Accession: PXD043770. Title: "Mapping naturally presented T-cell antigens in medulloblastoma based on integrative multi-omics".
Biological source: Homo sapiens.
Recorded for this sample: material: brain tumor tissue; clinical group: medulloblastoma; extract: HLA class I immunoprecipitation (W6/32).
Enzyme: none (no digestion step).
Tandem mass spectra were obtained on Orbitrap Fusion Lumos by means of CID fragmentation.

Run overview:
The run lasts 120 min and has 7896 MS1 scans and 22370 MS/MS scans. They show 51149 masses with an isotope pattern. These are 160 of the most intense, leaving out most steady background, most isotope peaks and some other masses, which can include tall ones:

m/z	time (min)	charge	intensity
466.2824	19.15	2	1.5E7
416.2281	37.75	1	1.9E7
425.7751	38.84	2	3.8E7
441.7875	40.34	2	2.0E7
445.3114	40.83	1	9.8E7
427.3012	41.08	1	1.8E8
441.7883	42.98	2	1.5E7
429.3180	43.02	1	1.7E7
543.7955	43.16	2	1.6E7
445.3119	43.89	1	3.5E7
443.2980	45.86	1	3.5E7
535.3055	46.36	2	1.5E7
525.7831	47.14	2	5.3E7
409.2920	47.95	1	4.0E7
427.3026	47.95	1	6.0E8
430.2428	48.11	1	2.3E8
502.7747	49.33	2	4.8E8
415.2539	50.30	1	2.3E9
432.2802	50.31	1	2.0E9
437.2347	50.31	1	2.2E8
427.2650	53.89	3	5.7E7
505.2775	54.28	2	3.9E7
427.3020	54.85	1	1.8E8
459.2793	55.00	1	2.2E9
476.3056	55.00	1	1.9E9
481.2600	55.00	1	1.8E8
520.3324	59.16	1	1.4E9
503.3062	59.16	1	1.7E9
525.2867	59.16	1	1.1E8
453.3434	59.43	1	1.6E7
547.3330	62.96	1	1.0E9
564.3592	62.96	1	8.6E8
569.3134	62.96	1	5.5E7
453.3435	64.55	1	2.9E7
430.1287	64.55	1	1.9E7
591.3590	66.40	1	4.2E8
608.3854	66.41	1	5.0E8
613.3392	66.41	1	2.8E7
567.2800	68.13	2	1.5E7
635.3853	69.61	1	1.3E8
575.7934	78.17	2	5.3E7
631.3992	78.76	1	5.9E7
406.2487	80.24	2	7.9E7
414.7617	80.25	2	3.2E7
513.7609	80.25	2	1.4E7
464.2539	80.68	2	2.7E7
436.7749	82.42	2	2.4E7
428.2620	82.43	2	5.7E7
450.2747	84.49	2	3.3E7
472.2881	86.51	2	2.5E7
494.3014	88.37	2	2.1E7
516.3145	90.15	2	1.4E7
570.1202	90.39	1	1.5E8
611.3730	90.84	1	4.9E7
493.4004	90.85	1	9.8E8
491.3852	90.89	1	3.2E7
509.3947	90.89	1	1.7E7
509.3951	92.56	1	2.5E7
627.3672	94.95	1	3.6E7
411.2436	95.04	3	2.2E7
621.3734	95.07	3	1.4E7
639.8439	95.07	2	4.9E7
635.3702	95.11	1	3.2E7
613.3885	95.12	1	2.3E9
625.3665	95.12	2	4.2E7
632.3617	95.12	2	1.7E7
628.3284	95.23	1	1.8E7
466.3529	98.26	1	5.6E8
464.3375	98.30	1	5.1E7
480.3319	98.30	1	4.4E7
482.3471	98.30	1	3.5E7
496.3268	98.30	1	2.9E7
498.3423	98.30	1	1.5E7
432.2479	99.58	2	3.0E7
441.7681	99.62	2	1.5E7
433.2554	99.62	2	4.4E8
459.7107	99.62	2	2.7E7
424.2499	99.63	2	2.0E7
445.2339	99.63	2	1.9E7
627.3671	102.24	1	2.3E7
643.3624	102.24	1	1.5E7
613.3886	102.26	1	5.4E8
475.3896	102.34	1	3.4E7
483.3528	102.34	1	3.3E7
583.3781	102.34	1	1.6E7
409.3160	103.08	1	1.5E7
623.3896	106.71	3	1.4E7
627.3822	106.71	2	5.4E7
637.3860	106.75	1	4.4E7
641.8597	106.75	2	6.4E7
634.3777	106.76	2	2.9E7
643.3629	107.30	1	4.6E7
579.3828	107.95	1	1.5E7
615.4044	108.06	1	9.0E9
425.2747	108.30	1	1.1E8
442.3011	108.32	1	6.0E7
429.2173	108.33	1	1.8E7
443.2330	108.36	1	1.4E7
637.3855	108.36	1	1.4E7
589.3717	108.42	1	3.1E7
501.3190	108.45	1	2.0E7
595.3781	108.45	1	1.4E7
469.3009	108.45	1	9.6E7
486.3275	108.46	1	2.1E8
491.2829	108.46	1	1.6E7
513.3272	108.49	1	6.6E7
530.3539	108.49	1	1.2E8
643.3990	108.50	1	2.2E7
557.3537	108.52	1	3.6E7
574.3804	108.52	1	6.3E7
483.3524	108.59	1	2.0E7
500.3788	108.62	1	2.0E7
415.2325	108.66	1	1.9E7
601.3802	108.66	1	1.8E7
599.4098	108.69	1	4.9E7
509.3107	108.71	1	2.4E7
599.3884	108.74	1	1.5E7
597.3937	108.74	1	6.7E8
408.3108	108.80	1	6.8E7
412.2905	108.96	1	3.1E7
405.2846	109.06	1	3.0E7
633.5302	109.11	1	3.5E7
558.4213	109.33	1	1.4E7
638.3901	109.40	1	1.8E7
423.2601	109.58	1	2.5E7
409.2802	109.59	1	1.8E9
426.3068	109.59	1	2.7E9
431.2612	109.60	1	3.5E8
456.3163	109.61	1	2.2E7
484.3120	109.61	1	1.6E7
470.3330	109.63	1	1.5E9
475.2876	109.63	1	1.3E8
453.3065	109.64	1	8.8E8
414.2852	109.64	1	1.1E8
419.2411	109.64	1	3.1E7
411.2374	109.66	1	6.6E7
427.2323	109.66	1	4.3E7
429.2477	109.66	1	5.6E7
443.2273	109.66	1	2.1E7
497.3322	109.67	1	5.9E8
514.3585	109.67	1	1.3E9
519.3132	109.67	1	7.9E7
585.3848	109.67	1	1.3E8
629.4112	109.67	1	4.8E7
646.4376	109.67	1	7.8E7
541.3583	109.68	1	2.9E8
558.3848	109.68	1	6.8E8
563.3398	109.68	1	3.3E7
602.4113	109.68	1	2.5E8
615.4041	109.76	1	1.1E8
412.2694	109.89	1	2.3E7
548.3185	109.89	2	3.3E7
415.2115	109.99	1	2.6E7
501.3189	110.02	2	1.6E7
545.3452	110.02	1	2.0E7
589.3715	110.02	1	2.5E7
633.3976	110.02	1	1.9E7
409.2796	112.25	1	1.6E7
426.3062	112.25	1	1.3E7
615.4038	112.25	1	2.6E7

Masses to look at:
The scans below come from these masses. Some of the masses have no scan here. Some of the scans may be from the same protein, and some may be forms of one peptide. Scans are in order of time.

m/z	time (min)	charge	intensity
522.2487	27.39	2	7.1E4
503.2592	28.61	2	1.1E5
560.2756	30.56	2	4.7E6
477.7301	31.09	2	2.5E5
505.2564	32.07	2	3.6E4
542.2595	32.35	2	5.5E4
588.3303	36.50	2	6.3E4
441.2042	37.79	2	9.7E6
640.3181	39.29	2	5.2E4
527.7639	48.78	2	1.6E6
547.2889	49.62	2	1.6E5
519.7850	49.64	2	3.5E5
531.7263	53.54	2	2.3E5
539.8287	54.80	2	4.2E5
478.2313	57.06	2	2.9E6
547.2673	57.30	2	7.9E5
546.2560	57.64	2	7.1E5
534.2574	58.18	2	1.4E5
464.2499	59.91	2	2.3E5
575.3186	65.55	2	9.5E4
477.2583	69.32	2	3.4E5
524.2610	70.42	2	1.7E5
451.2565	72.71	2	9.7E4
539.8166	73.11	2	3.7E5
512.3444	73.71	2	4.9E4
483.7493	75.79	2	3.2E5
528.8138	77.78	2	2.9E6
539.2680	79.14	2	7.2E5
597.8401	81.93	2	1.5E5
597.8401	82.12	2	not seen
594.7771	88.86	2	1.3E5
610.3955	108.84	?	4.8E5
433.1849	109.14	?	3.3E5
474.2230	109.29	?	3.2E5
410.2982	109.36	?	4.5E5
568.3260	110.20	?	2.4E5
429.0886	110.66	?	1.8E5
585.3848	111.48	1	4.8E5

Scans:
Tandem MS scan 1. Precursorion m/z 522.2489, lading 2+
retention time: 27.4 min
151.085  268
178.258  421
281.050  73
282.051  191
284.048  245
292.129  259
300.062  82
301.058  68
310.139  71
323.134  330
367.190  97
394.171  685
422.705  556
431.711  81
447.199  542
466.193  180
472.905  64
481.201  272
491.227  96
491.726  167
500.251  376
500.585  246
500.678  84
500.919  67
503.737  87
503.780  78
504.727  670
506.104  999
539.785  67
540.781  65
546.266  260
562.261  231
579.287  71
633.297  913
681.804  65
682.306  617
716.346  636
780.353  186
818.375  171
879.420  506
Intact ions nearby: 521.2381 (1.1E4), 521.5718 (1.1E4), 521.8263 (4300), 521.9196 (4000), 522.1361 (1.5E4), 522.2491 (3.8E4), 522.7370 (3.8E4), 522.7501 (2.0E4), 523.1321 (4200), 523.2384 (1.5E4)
What each peak is:
633.297  y5
394.171  b4-NH3
716.346  b7-H2O
422.705  b8-H2O(2+)
447.199  y3
323.134  b3-NH3
481.201  b5-NH3
546.266  y4
292.129  y2-H2O
818.375  y7
431.711  b8(2+)
579.287  b6-H2O
310.139  y2
Possible identities: {"QPNASVHQY": "near certain"}

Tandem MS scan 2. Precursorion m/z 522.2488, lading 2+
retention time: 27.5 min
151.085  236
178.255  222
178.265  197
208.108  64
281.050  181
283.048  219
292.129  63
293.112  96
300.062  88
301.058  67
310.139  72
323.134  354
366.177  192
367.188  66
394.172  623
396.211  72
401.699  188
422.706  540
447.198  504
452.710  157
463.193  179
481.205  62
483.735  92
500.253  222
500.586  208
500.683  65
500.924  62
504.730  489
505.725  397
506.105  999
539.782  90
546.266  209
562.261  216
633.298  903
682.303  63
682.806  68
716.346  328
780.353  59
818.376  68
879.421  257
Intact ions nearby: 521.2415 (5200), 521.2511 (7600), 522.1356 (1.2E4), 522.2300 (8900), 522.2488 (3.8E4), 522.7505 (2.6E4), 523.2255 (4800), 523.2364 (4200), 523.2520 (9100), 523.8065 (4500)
Same precursor as scan 1 and at about the same time. The peaks in common include scan 1's y2, y3, y4, y5 and y7.
What each peak is:
633.298  y5
394.172  b4-NH3
422.706  b8-H2O(2+)
447.198  y3
323.134  b3-NH3
716.346  b7-H2O
546.266  y4
293.112  y2-NH3
310.139  y2
818.376  y7
208.108  b2-H2O
292.129  y2-H2O
481.205  b5-NH3
Possible identities: {"QPNASVHQY": "near certain"}

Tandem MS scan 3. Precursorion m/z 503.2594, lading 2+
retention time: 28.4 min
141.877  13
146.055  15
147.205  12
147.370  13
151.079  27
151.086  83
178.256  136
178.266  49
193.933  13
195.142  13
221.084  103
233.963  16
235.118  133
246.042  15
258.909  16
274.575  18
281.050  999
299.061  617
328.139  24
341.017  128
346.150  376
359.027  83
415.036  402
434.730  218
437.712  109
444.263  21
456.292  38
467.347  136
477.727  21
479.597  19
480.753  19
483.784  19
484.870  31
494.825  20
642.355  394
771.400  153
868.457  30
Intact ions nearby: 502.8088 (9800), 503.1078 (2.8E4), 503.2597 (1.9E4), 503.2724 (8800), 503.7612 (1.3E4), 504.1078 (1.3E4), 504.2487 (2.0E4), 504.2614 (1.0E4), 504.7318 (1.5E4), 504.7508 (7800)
What each peak is:
642.355  y6
346.150  b3-H2O
434.730  y8(2+)
771.400  y7
235.118  b2
437.712  b8(2+)
456.292  y4
868.457  y8
Possible identities: {"HPEGEAPRL": "near certain"}

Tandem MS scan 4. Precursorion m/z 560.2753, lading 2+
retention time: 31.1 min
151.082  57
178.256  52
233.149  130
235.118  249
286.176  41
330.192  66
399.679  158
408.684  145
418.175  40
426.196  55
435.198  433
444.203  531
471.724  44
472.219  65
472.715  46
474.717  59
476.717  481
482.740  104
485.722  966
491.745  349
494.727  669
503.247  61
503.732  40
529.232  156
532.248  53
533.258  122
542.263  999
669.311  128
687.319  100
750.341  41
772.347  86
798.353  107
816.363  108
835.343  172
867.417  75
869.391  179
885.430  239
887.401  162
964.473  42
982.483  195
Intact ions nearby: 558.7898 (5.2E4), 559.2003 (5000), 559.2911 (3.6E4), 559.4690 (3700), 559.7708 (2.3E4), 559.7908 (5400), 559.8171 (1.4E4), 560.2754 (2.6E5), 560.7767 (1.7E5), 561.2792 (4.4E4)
What each peak is:
485.722  b9-H2O(2+)
494.727  b9(2+)
444.203  b8(2+)
435.198  b8-H2O(2+)
491.745  y9(2+)
235.118  b2
885.430  y8
982.483  y9
869.391  b8-H2O
887.401  b8
399.679  b7-H2O(2+)
408.684  b7(2+)
233.149  y2
669.311  b6-H2O
816.363  b7
798.353  b7-H2O
482.740  y9-H2O(2+)
687.319  b6
772.347  y7
867.417  y8-H2O
330.192  b3-H2O
532.248  b5-H2O
964.473  y9-H2O
286.176  y3-H2O
Possible identities: {"HPISDHEATL": "likely", "HPLSDHEATL": "long shot"}
I/L variants: identical fragment masses.

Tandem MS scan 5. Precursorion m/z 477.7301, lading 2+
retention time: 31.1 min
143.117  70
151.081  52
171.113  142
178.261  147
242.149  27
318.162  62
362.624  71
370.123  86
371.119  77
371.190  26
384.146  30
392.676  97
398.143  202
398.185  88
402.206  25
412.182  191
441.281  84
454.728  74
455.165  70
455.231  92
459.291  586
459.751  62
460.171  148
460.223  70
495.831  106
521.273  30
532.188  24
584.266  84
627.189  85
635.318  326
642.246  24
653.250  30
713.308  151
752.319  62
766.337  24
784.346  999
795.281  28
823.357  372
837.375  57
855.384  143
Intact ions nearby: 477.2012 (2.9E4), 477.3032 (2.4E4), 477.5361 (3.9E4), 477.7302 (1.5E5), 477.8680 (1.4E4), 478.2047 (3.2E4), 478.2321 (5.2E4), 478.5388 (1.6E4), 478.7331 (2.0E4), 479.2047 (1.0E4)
What each peak is:
784.346  y7
823.357  b8
412.182  b8(2+)
713.308  y6
855.384  y8
171.113  b2
392.676  y7(2+)
584.266  y5
143.117  a2
752.319  b7
837.375  y8-H2O
242.149  b3
371.190  b4
766.337  y7-H2O
Possible identities: {"VAAEDHEAL": "near certain"}

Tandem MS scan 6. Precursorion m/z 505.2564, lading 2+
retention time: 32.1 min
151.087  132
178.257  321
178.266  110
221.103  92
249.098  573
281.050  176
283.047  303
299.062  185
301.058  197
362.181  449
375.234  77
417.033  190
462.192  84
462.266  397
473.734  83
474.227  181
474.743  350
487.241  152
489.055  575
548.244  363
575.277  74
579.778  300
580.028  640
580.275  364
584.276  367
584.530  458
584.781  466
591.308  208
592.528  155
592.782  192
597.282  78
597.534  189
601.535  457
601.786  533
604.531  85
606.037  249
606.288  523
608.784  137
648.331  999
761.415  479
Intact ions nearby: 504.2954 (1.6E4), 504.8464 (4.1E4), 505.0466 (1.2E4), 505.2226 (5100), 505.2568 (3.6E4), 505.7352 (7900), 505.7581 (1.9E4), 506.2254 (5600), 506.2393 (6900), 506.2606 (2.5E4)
What each peak is:
648.331  y6
249.098  b2
761.415  y7
362.181  b3
462.266  y4
548.244  b5
591.308  y5
221.103  a2
375.234  y3
Possible identities: {"[Gln->pyro-Glu]-QHLGESTVR": "near certain"}

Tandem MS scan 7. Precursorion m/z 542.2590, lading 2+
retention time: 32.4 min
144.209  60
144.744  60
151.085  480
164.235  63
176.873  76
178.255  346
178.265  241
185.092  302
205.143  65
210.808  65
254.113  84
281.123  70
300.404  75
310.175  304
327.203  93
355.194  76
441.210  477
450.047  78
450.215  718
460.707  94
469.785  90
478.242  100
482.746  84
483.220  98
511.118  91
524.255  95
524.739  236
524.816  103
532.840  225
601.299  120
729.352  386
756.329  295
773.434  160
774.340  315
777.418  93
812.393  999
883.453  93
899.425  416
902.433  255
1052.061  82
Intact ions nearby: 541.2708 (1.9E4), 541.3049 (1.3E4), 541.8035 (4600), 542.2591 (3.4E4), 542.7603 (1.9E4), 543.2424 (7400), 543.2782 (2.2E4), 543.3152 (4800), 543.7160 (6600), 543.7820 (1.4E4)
What each peak is:
812.393  y6
450.215  y7(2+)
441.210  y7-H2O(2+)
899.425  y7
774.340  b7
310.175  y2
185.092  b2
756.329  b7-H2O
902.433  b8
601.299  y4
483.220  b5
254.113  b3-H2O
Possible identities: {"SPSPNYQKY": "near certain"}

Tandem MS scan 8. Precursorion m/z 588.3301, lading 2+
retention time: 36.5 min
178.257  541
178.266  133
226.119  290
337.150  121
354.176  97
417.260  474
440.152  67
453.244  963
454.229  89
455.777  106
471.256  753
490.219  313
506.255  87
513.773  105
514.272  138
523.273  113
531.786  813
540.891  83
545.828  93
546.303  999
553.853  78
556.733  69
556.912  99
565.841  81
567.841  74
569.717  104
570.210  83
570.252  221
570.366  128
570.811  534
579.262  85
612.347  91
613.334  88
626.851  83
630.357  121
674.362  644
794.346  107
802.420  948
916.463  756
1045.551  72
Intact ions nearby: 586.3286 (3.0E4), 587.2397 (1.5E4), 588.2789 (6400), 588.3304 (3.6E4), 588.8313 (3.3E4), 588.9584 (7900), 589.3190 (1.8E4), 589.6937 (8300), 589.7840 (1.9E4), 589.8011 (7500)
What each peak is:
546.303  b4
802.420  b6
916.463  b7
674.362  b5
417.260  b3
514.272  b8-NH3(2+)
630.357  y5
513.773  b8-H2O(2+)
613.334  y5-NH3
Possible identities: {"RFLEQQNKI": "very likely", "RFLEQQNKL": "long shot"}
I/L variants: identical fragment masses.

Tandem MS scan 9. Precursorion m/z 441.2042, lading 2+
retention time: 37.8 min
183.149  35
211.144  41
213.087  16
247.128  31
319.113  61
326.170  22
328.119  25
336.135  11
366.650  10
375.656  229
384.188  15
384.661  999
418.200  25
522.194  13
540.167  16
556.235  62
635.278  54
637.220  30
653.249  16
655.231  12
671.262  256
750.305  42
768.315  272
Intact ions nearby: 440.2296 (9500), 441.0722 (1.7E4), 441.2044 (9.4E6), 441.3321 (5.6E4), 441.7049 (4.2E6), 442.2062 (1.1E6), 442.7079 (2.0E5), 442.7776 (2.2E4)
What each peak is:
384.661  y7(2+)
768.315  y7
671.262  y6
375.656  b7(2+)
556.235  y5
635.278  b6
750.305  b7
211.144  b2
183.149  a2
247.128  y2
637.220  internal PDGDHD
326.170  b3
653.249  y6-H2O
213.087  internal PD
384.188  y3
522.194  internal PDGDH
336.135  y6(2+)
366.650  b7-H2O(2+)
Possible identities: {"LPDGDHDL": "likely", "IPDGDHDL": "long shot"}
I/L variants: identical fragment masses.

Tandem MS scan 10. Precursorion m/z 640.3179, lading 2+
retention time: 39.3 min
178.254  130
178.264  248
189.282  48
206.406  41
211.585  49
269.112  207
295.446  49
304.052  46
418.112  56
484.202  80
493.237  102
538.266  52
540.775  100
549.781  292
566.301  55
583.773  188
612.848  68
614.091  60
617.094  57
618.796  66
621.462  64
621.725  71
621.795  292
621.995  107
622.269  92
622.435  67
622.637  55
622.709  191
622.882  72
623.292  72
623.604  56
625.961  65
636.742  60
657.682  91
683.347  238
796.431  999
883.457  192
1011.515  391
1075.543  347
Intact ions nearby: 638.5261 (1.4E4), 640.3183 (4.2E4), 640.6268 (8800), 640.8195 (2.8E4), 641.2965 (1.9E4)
What each peak is:
796.431  b7
1011.515  b9
549.781  b10(2+)
683.347  b6
269.112  y2
883.457  b8
583.773  y10(2+)
540.775  b10-H2O(2+)
484.202  y4
Possible identities: {"IPRNSDISQSY": "near certain"}

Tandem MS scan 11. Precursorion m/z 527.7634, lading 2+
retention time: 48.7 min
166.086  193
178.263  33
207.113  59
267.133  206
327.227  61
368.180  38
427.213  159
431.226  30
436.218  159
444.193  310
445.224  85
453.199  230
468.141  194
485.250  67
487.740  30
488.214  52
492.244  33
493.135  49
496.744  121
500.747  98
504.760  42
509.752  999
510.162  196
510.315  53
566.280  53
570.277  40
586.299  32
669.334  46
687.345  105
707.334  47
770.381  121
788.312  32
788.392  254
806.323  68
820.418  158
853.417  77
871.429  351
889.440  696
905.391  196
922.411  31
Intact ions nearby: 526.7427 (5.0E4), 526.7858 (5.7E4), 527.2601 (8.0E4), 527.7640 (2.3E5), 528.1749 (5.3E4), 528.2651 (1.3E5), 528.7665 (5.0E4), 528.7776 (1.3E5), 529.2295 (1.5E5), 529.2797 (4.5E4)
What each peak is:
889.440  b8
871.429  b8-H2O
788.392  b7
267.133  y2
166.086  y1
436.218  b8-H2O(2+)
820.418  y7
770.381  b7-H2O
687.345  b6
445.224  b8(2+)
485.250  b4
207.113  a2
707.334  y6
669.334  b6-H2O
570.277  y5
368.180  y3
492.244  y8(2+)
586.299  b5
Possible identities: {"AYLHTTTTF": "near certain"}

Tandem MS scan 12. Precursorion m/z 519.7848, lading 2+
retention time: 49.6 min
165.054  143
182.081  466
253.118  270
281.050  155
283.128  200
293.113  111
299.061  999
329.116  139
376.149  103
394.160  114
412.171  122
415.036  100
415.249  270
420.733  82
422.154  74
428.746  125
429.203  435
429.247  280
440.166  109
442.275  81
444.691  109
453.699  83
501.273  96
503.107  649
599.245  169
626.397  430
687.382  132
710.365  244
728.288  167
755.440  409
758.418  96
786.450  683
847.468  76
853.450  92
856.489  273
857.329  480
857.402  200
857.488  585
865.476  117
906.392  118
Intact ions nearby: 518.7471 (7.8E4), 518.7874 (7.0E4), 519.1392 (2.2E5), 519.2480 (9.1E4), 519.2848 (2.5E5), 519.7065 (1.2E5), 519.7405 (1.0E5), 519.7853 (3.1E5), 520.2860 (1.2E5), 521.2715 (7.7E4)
What each peak is:
786.450  b7
857.488  b8
182.081  y1
429.247  b8(2+)
253.118  y2
687.382  b6
420.733  b8-NH3(2+)
Possible identities: {"YPKANIVAY": "very likely"}
Looks chimeric with: TAIRALETY/2 at m/z 519.29, with y2 283.128, y3 412.171, b4 442.275, b6 626.397, b7 755.440, b8 856.489, y7 865.476

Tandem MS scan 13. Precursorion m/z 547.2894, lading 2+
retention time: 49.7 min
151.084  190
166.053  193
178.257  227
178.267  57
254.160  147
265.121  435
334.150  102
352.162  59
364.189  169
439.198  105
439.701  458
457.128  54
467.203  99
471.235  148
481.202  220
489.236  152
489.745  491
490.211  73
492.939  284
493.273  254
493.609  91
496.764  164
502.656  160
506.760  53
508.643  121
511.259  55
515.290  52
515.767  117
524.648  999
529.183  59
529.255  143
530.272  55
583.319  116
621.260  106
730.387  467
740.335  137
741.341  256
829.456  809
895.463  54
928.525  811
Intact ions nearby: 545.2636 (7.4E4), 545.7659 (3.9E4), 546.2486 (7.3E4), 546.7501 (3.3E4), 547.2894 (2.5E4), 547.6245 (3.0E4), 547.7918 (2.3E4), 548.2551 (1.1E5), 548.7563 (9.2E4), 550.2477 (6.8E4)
What each peak is:
928.525  b8
829.456  b7
730.387  b6
265.121  y2
166.053  y1
364.189  y3
496.764  y8(2+)
583.319  b5
511.259  y4
895.463  y7
515.290  precursor-CH4SO(2+)
Possible identities: {"TPERVFVVM[Oxidation]": "near certain"}

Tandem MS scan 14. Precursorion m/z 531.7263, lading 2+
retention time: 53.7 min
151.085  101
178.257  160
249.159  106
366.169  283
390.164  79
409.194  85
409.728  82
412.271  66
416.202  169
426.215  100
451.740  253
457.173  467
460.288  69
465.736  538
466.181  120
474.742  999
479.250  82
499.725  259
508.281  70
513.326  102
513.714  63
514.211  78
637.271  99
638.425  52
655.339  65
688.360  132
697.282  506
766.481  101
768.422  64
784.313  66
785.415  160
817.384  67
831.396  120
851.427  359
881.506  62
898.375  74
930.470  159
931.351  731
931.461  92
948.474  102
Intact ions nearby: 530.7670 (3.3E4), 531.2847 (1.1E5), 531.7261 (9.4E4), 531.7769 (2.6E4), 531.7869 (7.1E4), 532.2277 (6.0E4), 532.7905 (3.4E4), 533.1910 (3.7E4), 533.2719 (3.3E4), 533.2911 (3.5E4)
What each peak is:
931.351  b8
697.282  b6
366.169  y3
499.725  precursor-CH4SO(2+)
390.164  b3
784.313  b7
Possible identities: {"YPESGYSM[Oxidation]L": "near certain"}
Looks chimeric with: LPYGREDVL/2 at m/z 531.29, with y6 688.360, b7 831.396, y7 851.427, b8 930.470, y8 948.474

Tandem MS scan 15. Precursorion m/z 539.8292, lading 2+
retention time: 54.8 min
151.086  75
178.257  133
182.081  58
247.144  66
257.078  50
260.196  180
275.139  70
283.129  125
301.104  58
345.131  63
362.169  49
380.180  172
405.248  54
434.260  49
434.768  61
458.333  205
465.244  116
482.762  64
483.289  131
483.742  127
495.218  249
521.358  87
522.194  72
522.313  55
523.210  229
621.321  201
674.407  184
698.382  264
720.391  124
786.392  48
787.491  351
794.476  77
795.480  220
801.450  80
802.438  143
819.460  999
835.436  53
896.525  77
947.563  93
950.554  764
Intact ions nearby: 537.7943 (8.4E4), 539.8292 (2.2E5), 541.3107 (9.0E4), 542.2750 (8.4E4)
What each peak is:
819.460  b7
950.554  y8
787.491  y7
458.333  y4
621.321  b5
674.407  y6
260.196  y2
802.438  b7-NH3
720.391  b6
947.563  b8
801.450  b7-H2O
275.139  b2-NH3
405.248  b3
Possible identities: {"KYITDVVKL": "near certain"}

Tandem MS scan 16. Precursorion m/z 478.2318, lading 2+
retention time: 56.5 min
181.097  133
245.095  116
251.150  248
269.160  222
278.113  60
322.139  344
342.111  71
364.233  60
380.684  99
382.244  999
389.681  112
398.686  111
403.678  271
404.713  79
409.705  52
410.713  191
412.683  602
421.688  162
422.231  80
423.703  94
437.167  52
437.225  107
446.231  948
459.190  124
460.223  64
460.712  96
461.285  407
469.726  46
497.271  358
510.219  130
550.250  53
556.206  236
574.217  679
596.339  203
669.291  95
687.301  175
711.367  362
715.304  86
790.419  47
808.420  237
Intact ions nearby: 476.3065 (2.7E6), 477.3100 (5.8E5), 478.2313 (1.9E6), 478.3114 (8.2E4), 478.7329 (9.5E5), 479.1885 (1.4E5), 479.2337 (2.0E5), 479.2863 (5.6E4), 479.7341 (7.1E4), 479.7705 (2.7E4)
What each peak is:
382.244  y3
446.231  precursor-CH4SO(2+)
574.217  b5
412.683  b7(2+)
711.367  y6
497.271  y4
403.678  b7-H2O(2+)
251.150  y2-H2O
808.420  y7
556.206  b5-H2O
269.160  y2
596.339  y5
687.301  b6
181.097  b2-CH4SO
510.219  b5-CH4SO
459.190  b4
245.095  b2
669.291  b6-H2O
404.713  y7(2+)
342.111  b3-H2O
364.233  y3-H2O
Possible identities: {"M[Oxidation]PDVDLHL": "near certain"}

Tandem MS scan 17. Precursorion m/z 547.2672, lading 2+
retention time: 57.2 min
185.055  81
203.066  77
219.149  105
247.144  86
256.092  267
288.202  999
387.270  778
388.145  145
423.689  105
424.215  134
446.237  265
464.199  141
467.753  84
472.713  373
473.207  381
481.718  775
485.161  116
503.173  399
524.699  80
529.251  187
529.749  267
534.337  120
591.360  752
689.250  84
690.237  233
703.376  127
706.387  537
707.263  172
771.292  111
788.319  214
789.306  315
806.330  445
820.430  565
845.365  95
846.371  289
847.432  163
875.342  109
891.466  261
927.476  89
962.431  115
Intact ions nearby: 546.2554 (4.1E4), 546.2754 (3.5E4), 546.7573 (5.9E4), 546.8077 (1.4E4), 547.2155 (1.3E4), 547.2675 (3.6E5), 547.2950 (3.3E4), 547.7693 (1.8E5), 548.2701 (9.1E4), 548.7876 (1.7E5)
What each peak is:
288.202  y2
387.270  y3
481.718  b9(2+)
591.360  y5
820.430  y7
706.387  y6
806.330  b8
503.173  b5
473.207  b9-NH3(2+)
472.713  b9-H2O(2+)
789.306  b8-NH3
256.092  b3-H2O
446.237  y8(2+)
891.466  y8
690.237  b7-NH3
788.319  b8-H2O
707.263  b7
388.145  b4
534.337  y4
485.161  b5-H2O
962.431  b9
219.149  internal FV-CO
247.144  internal FV
689.250  b7-H2O
185.055  b2-H2O
203.066  b2
Possible identities: {"DSANDGFVRL": "near certain"}

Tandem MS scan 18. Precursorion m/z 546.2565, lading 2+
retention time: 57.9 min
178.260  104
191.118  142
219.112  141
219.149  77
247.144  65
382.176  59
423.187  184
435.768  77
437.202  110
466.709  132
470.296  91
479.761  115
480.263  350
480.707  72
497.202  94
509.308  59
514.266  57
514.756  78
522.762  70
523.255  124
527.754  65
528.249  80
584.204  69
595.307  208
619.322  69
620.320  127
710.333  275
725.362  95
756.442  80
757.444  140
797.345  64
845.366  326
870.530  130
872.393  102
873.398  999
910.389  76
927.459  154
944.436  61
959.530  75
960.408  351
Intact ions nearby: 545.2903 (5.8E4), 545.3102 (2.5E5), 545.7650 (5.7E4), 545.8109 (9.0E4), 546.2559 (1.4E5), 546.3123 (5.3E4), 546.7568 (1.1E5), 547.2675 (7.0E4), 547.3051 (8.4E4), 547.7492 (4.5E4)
What each peak is:
873.398  y7
960.408  b8
710.333  y6
595.307  y5
191.118  a2
219.112  b2
437.202  y7(2+)
497.202  b4
480.707  b8(2+)
797.345  b7
944.436  y8
382.176  b3
Possible identities: {"FAYDGKDYL": "near certain"}

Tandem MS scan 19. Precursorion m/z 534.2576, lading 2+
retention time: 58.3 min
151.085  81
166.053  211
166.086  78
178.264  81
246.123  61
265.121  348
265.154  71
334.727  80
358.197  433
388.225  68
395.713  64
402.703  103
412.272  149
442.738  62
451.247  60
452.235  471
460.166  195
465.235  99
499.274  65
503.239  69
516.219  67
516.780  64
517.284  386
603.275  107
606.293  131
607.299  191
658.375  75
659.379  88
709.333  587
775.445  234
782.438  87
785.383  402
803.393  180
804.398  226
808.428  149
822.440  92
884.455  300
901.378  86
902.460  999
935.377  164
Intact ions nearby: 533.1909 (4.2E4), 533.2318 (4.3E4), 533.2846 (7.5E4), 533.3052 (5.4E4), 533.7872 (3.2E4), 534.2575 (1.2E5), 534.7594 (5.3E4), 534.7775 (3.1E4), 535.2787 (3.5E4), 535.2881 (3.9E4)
What each peak is:
902.460  b8
785.383  b7-H2O
265.121  y2
884.455  b8-H2O
166.053  y1
803.393  b7
603.275  b5
465.235  y4
Possible identities: {"NPVEYSIVM[Oxidation]": "very likely"}

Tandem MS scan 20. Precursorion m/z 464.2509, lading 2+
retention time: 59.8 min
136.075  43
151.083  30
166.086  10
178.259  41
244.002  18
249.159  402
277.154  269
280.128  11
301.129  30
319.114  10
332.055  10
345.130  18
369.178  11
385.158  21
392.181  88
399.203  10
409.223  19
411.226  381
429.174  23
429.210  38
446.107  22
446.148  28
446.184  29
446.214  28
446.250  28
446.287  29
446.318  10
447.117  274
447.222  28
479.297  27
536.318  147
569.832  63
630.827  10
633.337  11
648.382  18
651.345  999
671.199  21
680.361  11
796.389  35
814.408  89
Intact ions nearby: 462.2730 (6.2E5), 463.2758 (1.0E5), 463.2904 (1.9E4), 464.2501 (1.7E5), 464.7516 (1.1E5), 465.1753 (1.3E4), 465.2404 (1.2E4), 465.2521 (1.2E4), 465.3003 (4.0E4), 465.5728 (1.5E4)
What each peak is:
651.345  y6
249.159  a2
277.154  b2
536.318  y5
814.408  y7
392.181  b3
136.075  Y immonium
479.297  y4
633.337  y6-H2O
Possible identities: {"IYDGPIHL": "near certain"}

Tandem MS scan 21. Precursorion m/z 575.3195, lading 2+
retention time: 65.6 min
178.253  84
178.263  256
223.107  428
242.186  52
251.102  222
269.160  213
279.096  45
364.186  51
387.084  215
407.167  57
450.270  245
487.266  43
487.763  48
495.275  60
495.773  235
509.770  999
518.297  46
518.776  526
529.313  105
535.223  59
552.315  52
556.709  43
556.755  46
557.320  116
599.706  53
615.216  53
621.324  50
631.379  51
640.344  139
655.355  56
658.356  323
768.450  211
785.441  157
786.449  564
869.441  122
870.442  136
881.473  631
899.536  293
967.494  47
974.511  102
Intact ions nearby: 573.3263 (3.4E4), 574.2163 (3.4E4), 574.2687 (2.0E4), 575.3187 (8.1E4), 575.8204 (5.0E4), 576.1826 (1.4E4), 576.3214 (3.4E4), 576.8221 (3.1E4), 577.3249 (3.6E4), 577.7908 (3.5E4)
What each peak is:
509.770  b8(2+)
881.473  b7
786.449  y6
223.107  a2
658.356  y5
899.536  y7
450.270  y7(2+)
251.102  b2
269.160  y2
640.344  y5-H2O
529.313  y4
242.186  internal LK
364.186  b3
621.324  b5
518.297  internal LKEF
Possible identities: {"SYLKEFIHI": "near certain"}

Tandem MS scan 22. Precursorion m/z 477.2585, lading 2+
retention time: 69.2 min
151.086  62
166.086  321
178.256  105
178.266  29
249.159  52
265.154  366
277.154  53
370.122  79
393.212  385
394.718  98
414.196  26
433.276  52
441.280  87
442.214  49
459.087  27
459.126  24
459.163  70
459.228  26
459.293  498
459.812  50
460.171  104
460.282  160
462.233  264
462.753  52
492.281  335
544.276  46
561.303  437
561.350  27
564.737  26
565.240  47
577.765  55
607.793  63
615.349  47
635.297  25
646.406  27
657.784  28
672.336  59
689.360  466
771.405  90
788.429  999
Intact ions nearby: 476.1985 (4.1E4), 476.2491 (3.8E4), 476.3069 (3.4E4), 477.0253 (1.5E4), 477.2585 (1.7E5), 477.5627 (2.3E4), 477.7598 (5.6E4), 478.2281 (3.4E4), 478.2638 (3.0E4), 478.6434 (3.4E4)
What each peak is:
788.429  b7
689.360  b6
561.303  b5
393.212  y3
265.154  y2
492.281  y4
166.086  y1
462.233  b4
771.405  b7-NH3
672.336  b6-NH3
277.154  b2
249.159  a2
544.276  b5-NH3
Possible identities: {"LYGQVQVF": "near certain"}

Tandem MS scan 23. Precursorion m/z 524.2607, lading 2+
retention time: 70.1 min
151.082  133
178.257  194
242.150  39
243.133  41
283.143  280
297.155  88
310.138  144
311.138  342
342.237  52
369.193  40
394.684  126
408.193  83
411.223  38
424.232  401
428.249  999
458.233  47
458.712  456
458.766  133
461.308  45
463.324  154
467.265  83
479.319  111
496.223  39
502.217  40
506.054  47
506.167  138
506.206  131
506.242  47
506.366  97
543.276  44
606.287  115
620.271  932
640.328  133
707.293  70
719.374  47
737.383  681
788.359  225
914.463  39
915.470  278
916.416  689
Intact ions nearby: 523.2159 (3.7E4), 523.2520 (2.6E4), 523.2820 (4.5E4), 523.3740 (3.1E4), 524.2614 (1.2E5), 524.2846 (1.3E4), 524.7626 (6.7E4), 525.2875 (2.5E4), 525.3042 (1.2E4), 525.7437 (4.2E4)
What each peak is:
428.249  y4
620.271  b5
916.416  b8
737.383  y7
311.138  b2
283.143  a2
788.359  b7
310.138  internal PPD
640.328  y6
606.287  internal PPDPAQ
297.155  internal PAQ
408.193  b3
719.374  y7-H2O
543.276  y5
243.133  y2-NH3
242.150  y2-H2O
411.223  y4-NH3
Possible identities: {"FYPPDPAQL": "near certain"}

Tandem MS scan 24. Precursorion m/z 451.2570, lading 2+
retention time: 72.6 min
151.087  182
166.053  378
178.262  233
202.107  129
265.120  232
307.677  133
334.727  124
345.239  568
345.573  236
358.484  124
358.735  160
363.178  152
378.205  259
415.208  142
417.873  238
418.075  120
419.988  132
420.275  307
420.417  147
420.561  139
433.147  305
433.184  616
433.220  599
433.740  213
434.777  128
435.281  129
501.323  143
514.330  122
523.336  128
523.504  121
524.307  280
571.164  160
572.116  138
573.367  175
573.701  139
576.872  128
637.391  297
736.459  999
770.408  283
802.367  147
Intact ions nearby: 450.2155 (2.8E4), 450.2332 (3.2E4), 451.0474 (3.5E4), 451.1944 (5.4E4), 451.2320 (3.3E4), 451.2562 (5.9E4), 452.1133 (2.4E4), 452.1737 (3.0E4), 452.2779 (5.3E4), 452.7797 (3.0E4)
What each peak is:
736.459  b7
166.053  y1
637.391  b6
770.408  y7-H2O
524.307  b5
378.205  y3
265.120  y2
Possible identities: {"IEPAILVM[Oxidation]": "toss-up", "LPALEIVM[Oxidation]": "long shot"}
Another sequence also explains some of the peaks.

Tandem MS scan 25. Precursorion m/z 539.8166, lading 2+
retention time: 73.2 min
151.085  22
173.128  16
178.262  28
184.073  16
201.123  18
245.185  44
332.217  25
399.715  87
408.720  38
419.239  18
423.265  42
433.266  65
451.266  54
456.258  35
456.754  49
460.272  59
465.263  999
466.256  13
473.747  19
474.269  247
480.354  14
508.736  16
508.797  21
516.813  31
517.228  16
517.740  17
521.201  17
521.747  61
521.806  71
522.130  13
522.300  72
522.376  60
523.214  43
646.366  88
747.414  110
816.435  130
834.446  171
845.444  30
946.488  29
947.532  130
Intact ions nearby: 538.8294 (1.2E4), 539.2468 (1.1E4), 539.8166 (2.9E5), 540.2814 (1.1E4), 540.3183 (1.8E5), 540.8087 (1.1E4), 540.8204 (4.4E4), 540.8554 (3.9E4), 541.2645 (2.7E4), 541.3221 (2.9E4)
What each peak is:
465.263  b8-H2O(2+)
474.269  b8(2+)
834.446  b7
816.435  b7-H2O
947.532  b8
747.414  b6
646.366  b5
433.266  y4
245.185  y2
408.720  b7-H2O(2+)
332.217  y3
201.123  internal SL
419.239  b3
173.128  internal SL-CO
Possible identities: {"RYVNLTSLL": "near certain"}

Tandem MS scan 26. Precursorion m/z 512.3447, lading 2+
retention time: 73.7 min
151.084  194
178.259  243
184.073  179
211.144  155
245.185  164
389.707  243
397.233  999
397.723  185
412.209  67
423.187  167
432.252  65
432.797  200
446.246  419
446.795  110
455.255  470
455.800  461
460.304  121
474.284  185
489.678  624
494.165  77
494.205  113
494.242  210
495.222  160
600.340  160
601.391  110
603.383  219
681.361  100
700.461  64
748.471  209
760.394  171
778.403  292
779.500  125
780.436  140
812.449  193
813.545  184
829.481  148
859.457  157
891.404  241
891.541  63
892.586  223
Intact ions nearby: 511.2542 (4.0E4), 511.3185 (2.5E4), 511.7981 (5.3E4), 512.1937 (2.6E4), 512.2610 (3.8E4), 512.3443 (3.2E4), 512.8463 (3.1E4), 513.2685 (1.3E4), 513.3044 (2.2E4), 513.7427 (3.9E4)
What each peak is:
455.800  y8(2+)
892.586  b8
813.545  y7
245.185  y2
211.144  b2
779.500  b7
446.795  b8(2+)
601.391  y5
700.461  y6
Possible identities: {"LPLVKEVLL": "near certain"}

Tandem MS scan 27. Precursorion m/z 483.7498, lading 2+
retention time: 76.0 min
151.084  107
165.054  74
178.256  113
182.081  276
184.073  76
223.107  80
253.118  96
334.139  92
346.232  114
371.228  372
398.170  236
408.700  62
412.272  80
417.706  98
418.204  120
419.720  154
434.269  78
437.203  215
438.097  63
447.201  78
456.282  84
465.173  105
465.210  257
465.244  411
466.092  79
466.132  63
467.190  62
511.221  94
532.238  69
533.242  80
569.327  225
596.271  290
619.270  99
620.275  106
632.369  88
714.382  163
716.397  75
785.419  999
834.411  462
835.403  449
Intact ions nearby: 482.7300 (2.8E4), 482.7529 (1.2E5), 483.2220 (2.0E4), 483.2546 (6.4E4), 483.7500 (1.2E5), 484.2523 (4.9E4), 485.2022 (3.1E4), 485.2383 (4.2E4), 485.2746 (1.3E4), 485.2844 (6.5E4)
What each peak is:
835.403  b8
371.228  y4
596.271  b5
398.170  b3
569.327  y6
223.107  a2
716.397  y7
Possible identities: {"SYFPTPAAL": "near certain"}
Looks chimeric with: AFDPTSTLL/2 at m/z 482.75, with b3 334.139, y3 346.232, b5 532.238, b6 619.270

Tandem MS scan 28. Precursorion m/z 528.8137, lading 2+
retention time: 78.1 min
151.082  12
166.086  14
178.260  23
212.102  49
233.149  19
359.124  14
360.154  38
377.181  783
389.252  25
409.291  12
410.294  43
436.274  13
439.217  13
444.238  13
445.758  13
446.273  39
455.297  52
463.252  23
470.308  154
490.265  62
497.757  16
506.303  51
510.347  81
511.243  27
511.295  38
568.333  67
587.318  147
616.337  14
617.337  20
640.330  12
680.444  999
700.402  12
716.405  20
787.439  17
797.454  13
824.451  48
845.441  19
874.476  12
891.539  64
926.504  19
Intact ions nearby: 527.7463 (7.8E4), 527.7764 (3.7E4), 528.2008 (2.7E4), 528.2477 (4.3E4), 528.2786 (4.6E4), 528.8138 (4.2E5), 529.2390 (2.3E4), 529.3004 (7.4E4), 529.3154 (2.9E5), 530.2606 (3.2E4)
What each peak is:
680.444  b6
377.181  y3
470.308  b4
587.318  y5
891.539  b8
490.265  y4
212.102  internal PN
446.273  b8(2+)
360.154  y3-NH3
389.252  b7(2+)
787.439  y7
166.086  y1
700.402  y6
Possible identities: {"RISLPLPNF": "near certain"}

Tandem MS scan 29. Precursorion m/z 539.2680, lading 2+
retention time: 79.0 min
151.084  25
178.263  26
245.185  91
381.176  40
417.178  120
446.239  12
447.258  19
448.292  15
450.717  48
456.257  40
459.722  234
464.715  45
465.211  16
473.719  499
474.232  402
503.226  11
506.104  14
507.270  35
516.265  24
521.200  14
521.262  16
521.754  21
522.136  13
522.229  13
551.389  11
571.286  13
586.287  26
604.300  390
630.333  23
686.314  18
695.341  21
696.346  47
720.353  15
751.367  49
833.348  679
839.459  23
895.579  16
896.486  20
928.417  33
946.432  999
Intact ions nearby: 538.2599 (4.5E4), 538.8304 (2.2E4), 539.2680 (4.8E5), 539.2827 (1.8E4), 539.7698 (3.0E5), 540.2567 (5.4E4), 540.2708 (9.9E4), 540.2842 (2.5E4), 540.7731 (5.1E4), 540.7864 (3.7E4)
What each peak is:
946.432  b8
833.348  b7
474.232  b4
604.300  y5
245.185  y2
751.367  y6
507.270  precursor-CH4SO(2+)
928.417  b8-H2O
586.287  y5-H2O
686.314  b6
571.286  b5
446.239  a4
Possible identities: {"TPQFPDM[Oxidation]IL": "near certain"}

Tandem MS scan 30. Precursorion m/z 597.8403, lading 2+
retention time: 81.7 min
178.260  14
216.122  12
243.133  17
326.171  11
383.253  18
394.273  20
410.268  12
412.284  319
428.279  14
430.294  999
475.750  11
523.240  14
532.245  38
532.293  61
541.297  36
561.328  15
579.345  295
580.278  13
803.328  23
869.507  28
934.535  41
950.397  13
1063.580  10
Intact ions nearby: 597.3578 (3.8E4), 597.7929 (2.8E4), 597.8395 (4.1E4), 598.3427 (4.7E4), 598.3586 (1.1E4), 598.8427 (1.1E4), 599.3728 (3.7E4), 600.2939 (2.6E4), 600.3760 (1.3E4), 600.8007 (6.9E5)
What each peak is:
532.293  b9(2+)
934.535  b8
541.297  y9(2+)
869.507  y7
243.133  y2-H2O
326.171  b3
1063.580  b9
Possible identities: {"LPDPRELIEI": "very likely"}

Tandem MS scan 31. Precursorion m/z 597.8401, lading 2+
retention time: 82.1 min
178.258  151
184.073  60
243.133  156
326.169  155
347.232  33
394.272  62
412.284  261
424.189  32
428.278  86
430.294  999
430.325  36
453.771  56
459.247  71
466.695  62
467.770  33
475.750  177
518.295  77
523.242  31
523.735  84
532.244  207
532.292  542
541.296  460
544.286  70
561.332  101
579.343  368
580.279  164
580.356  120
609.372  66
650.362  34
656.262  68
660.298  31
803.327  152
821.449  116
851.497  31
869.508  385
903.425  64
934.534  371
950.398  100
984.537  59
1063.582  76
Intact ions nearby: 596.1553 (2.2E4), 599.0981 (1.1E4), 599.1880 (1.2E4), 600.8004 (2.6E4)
The same precursor as scan 30 and at about the same time. Recurring here: that scan's b3, b8, b9, b9(2+), y7 and y9(2+).
What each peak is:
532.292  b9(2+)
541.296  y9(2+)
869.508  y7
934.534  b8
243.133  y2-H2O
326.169  b3
821.449  b7
1063.582  b9
609.372  internal PRELI
984.537  y8
467.770  b8(2+)
851.497  y7-H2O
Possible identities: {"LPDPRELIEI": "near certain"}

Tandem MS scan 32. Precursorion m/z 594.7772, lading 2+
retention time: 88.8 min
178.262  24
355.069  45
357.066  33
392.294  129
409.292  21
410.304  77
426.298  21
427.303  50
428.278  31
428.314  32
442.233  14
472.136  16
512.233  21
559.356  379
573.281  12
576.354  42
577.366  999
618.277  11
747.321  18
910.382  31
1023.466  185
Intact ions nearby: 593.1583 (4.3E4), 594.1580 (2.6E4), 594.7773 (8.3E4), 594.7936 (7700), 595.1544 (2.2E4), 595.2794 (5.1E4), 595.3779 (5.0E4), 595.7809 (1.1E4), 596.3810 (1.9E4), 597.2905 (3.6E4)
What each peak is:
1023.466  b8
910.382  b7
747.321  b6
442.233  y3
618.277  b5
Possible identities: {"YPDEIEYIF": "very likely"}

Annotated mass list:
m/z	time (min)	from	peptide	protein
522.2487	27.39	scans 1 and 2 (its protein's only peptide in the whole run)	QPNASVHQY	UNC13A (rests on one peptide)
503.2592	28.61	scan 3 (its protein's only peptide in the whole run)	HPEGEAPRL	APOBR (rests on one peptide)
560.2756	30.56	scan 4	HPISDHEATL (I or L uncertain)	HLA-E (or a close relative)
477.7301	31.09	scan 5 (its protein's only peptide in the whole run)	VAAEDHEAL	NAT8L (rests on one peptide)
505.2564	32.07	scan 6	[Gln->pyro-Glu]-QHLGESTVR	ATP5F1B
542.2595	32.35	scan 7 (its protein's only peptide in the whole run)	SPSPNYQKY	FOXO1 (rests on one peptide)
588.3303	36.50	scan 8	RFLEQQNKI	VIM (or a close relative)
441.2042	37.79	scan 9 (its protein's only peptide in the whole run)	LPDGDHDL (I or L uncertain)	ALDOA (or a close relative) (rests on one peptide)
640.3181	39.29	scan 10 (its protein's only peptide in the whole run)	IPRNSDISQSY	MTSS1 (rests on one peptide)
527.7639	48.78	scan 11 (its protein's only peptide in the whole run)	AYLHTTTTF	ABCC3 (rests on one peptide)
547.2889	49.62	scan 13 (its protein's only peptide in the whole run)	TPERVFVVM[Oxidation]	PRKD3 (or a close relative) (rests on one peptide)
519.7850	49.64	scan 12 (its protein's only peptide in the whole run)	YPKANIVAY	UBA2 (rests on one peptide)
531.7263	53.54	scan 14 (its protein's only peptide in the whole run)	YPESGYSM[Oxidation]L	ATP6V0A1 (rests on one peptide)
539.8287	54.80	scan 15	KYITDVVKL	UTP20
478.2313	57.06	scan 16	M[Oxidation]PDVDLHL	AHNAK
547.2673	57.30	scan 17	DSANDGFVRL	HNRNPF
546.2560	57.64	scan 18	FAYDGKDYL	HLA-E
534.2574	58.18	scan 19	NPVEYSIVM[Oxidation]	SMPD4
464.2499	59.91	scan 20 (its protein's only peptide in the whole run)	IYDGPIHL	CEMIP2 (rests on one peptide)
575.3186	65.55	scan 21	SYLKEFIHI	ACTR10
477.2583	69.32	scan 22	LYGQVQVF	NOL9
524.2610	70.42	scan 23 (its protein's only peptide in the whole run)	FYPPDPAQL	EPB41L3 (or a close relative) (rests on one peptide)
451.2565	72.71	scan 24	IEPAILVM[Oxidation] (uncertain)	-
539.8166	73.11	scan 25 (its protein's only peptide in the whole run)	RYVNLTSLL	BEST3 (rests on one peptide)
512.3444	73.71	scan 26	LPLVKEVLL	CPSF1
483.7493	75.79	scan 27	SYFPTPAAL	FOLR2 (or a close relative)
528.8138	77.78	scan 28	RISLPLPNF	VIM
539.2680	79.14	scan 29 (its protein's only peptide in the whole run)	TPQFPDM[Oxidation]IL	RACK1 (rests on one peptide)
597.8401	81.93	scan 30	LPDPRELIEI	GBF1
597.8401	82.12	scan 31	LPDPRELIEI	GBF1
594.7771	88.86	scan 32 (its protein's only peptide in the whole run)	YPDEIEYIF	VEGFA (rests on one peptide)
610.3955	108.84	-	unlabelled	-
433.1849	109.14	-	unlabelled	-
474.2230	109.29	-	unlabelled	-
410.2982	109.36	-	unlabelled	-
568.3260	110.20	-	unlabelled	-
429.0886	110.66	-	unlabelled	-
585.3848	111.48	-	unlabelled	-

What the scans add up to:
- Scans 4 and 18: 2 peptides of HLA class I histocompatibility antigen, alpha chain E (HLA-E, P13747). These scans cover residues 137-145 and 213-222 of its 358 residues. 1 of the peptides could also come from a close relative.
- Scans 8 and 28: 2 peptides of Vimentin (VIM, P08670). These scans cover residues 122-130 and 410-418 of its 466 residues. 1 of the peptides could also come from a close relative.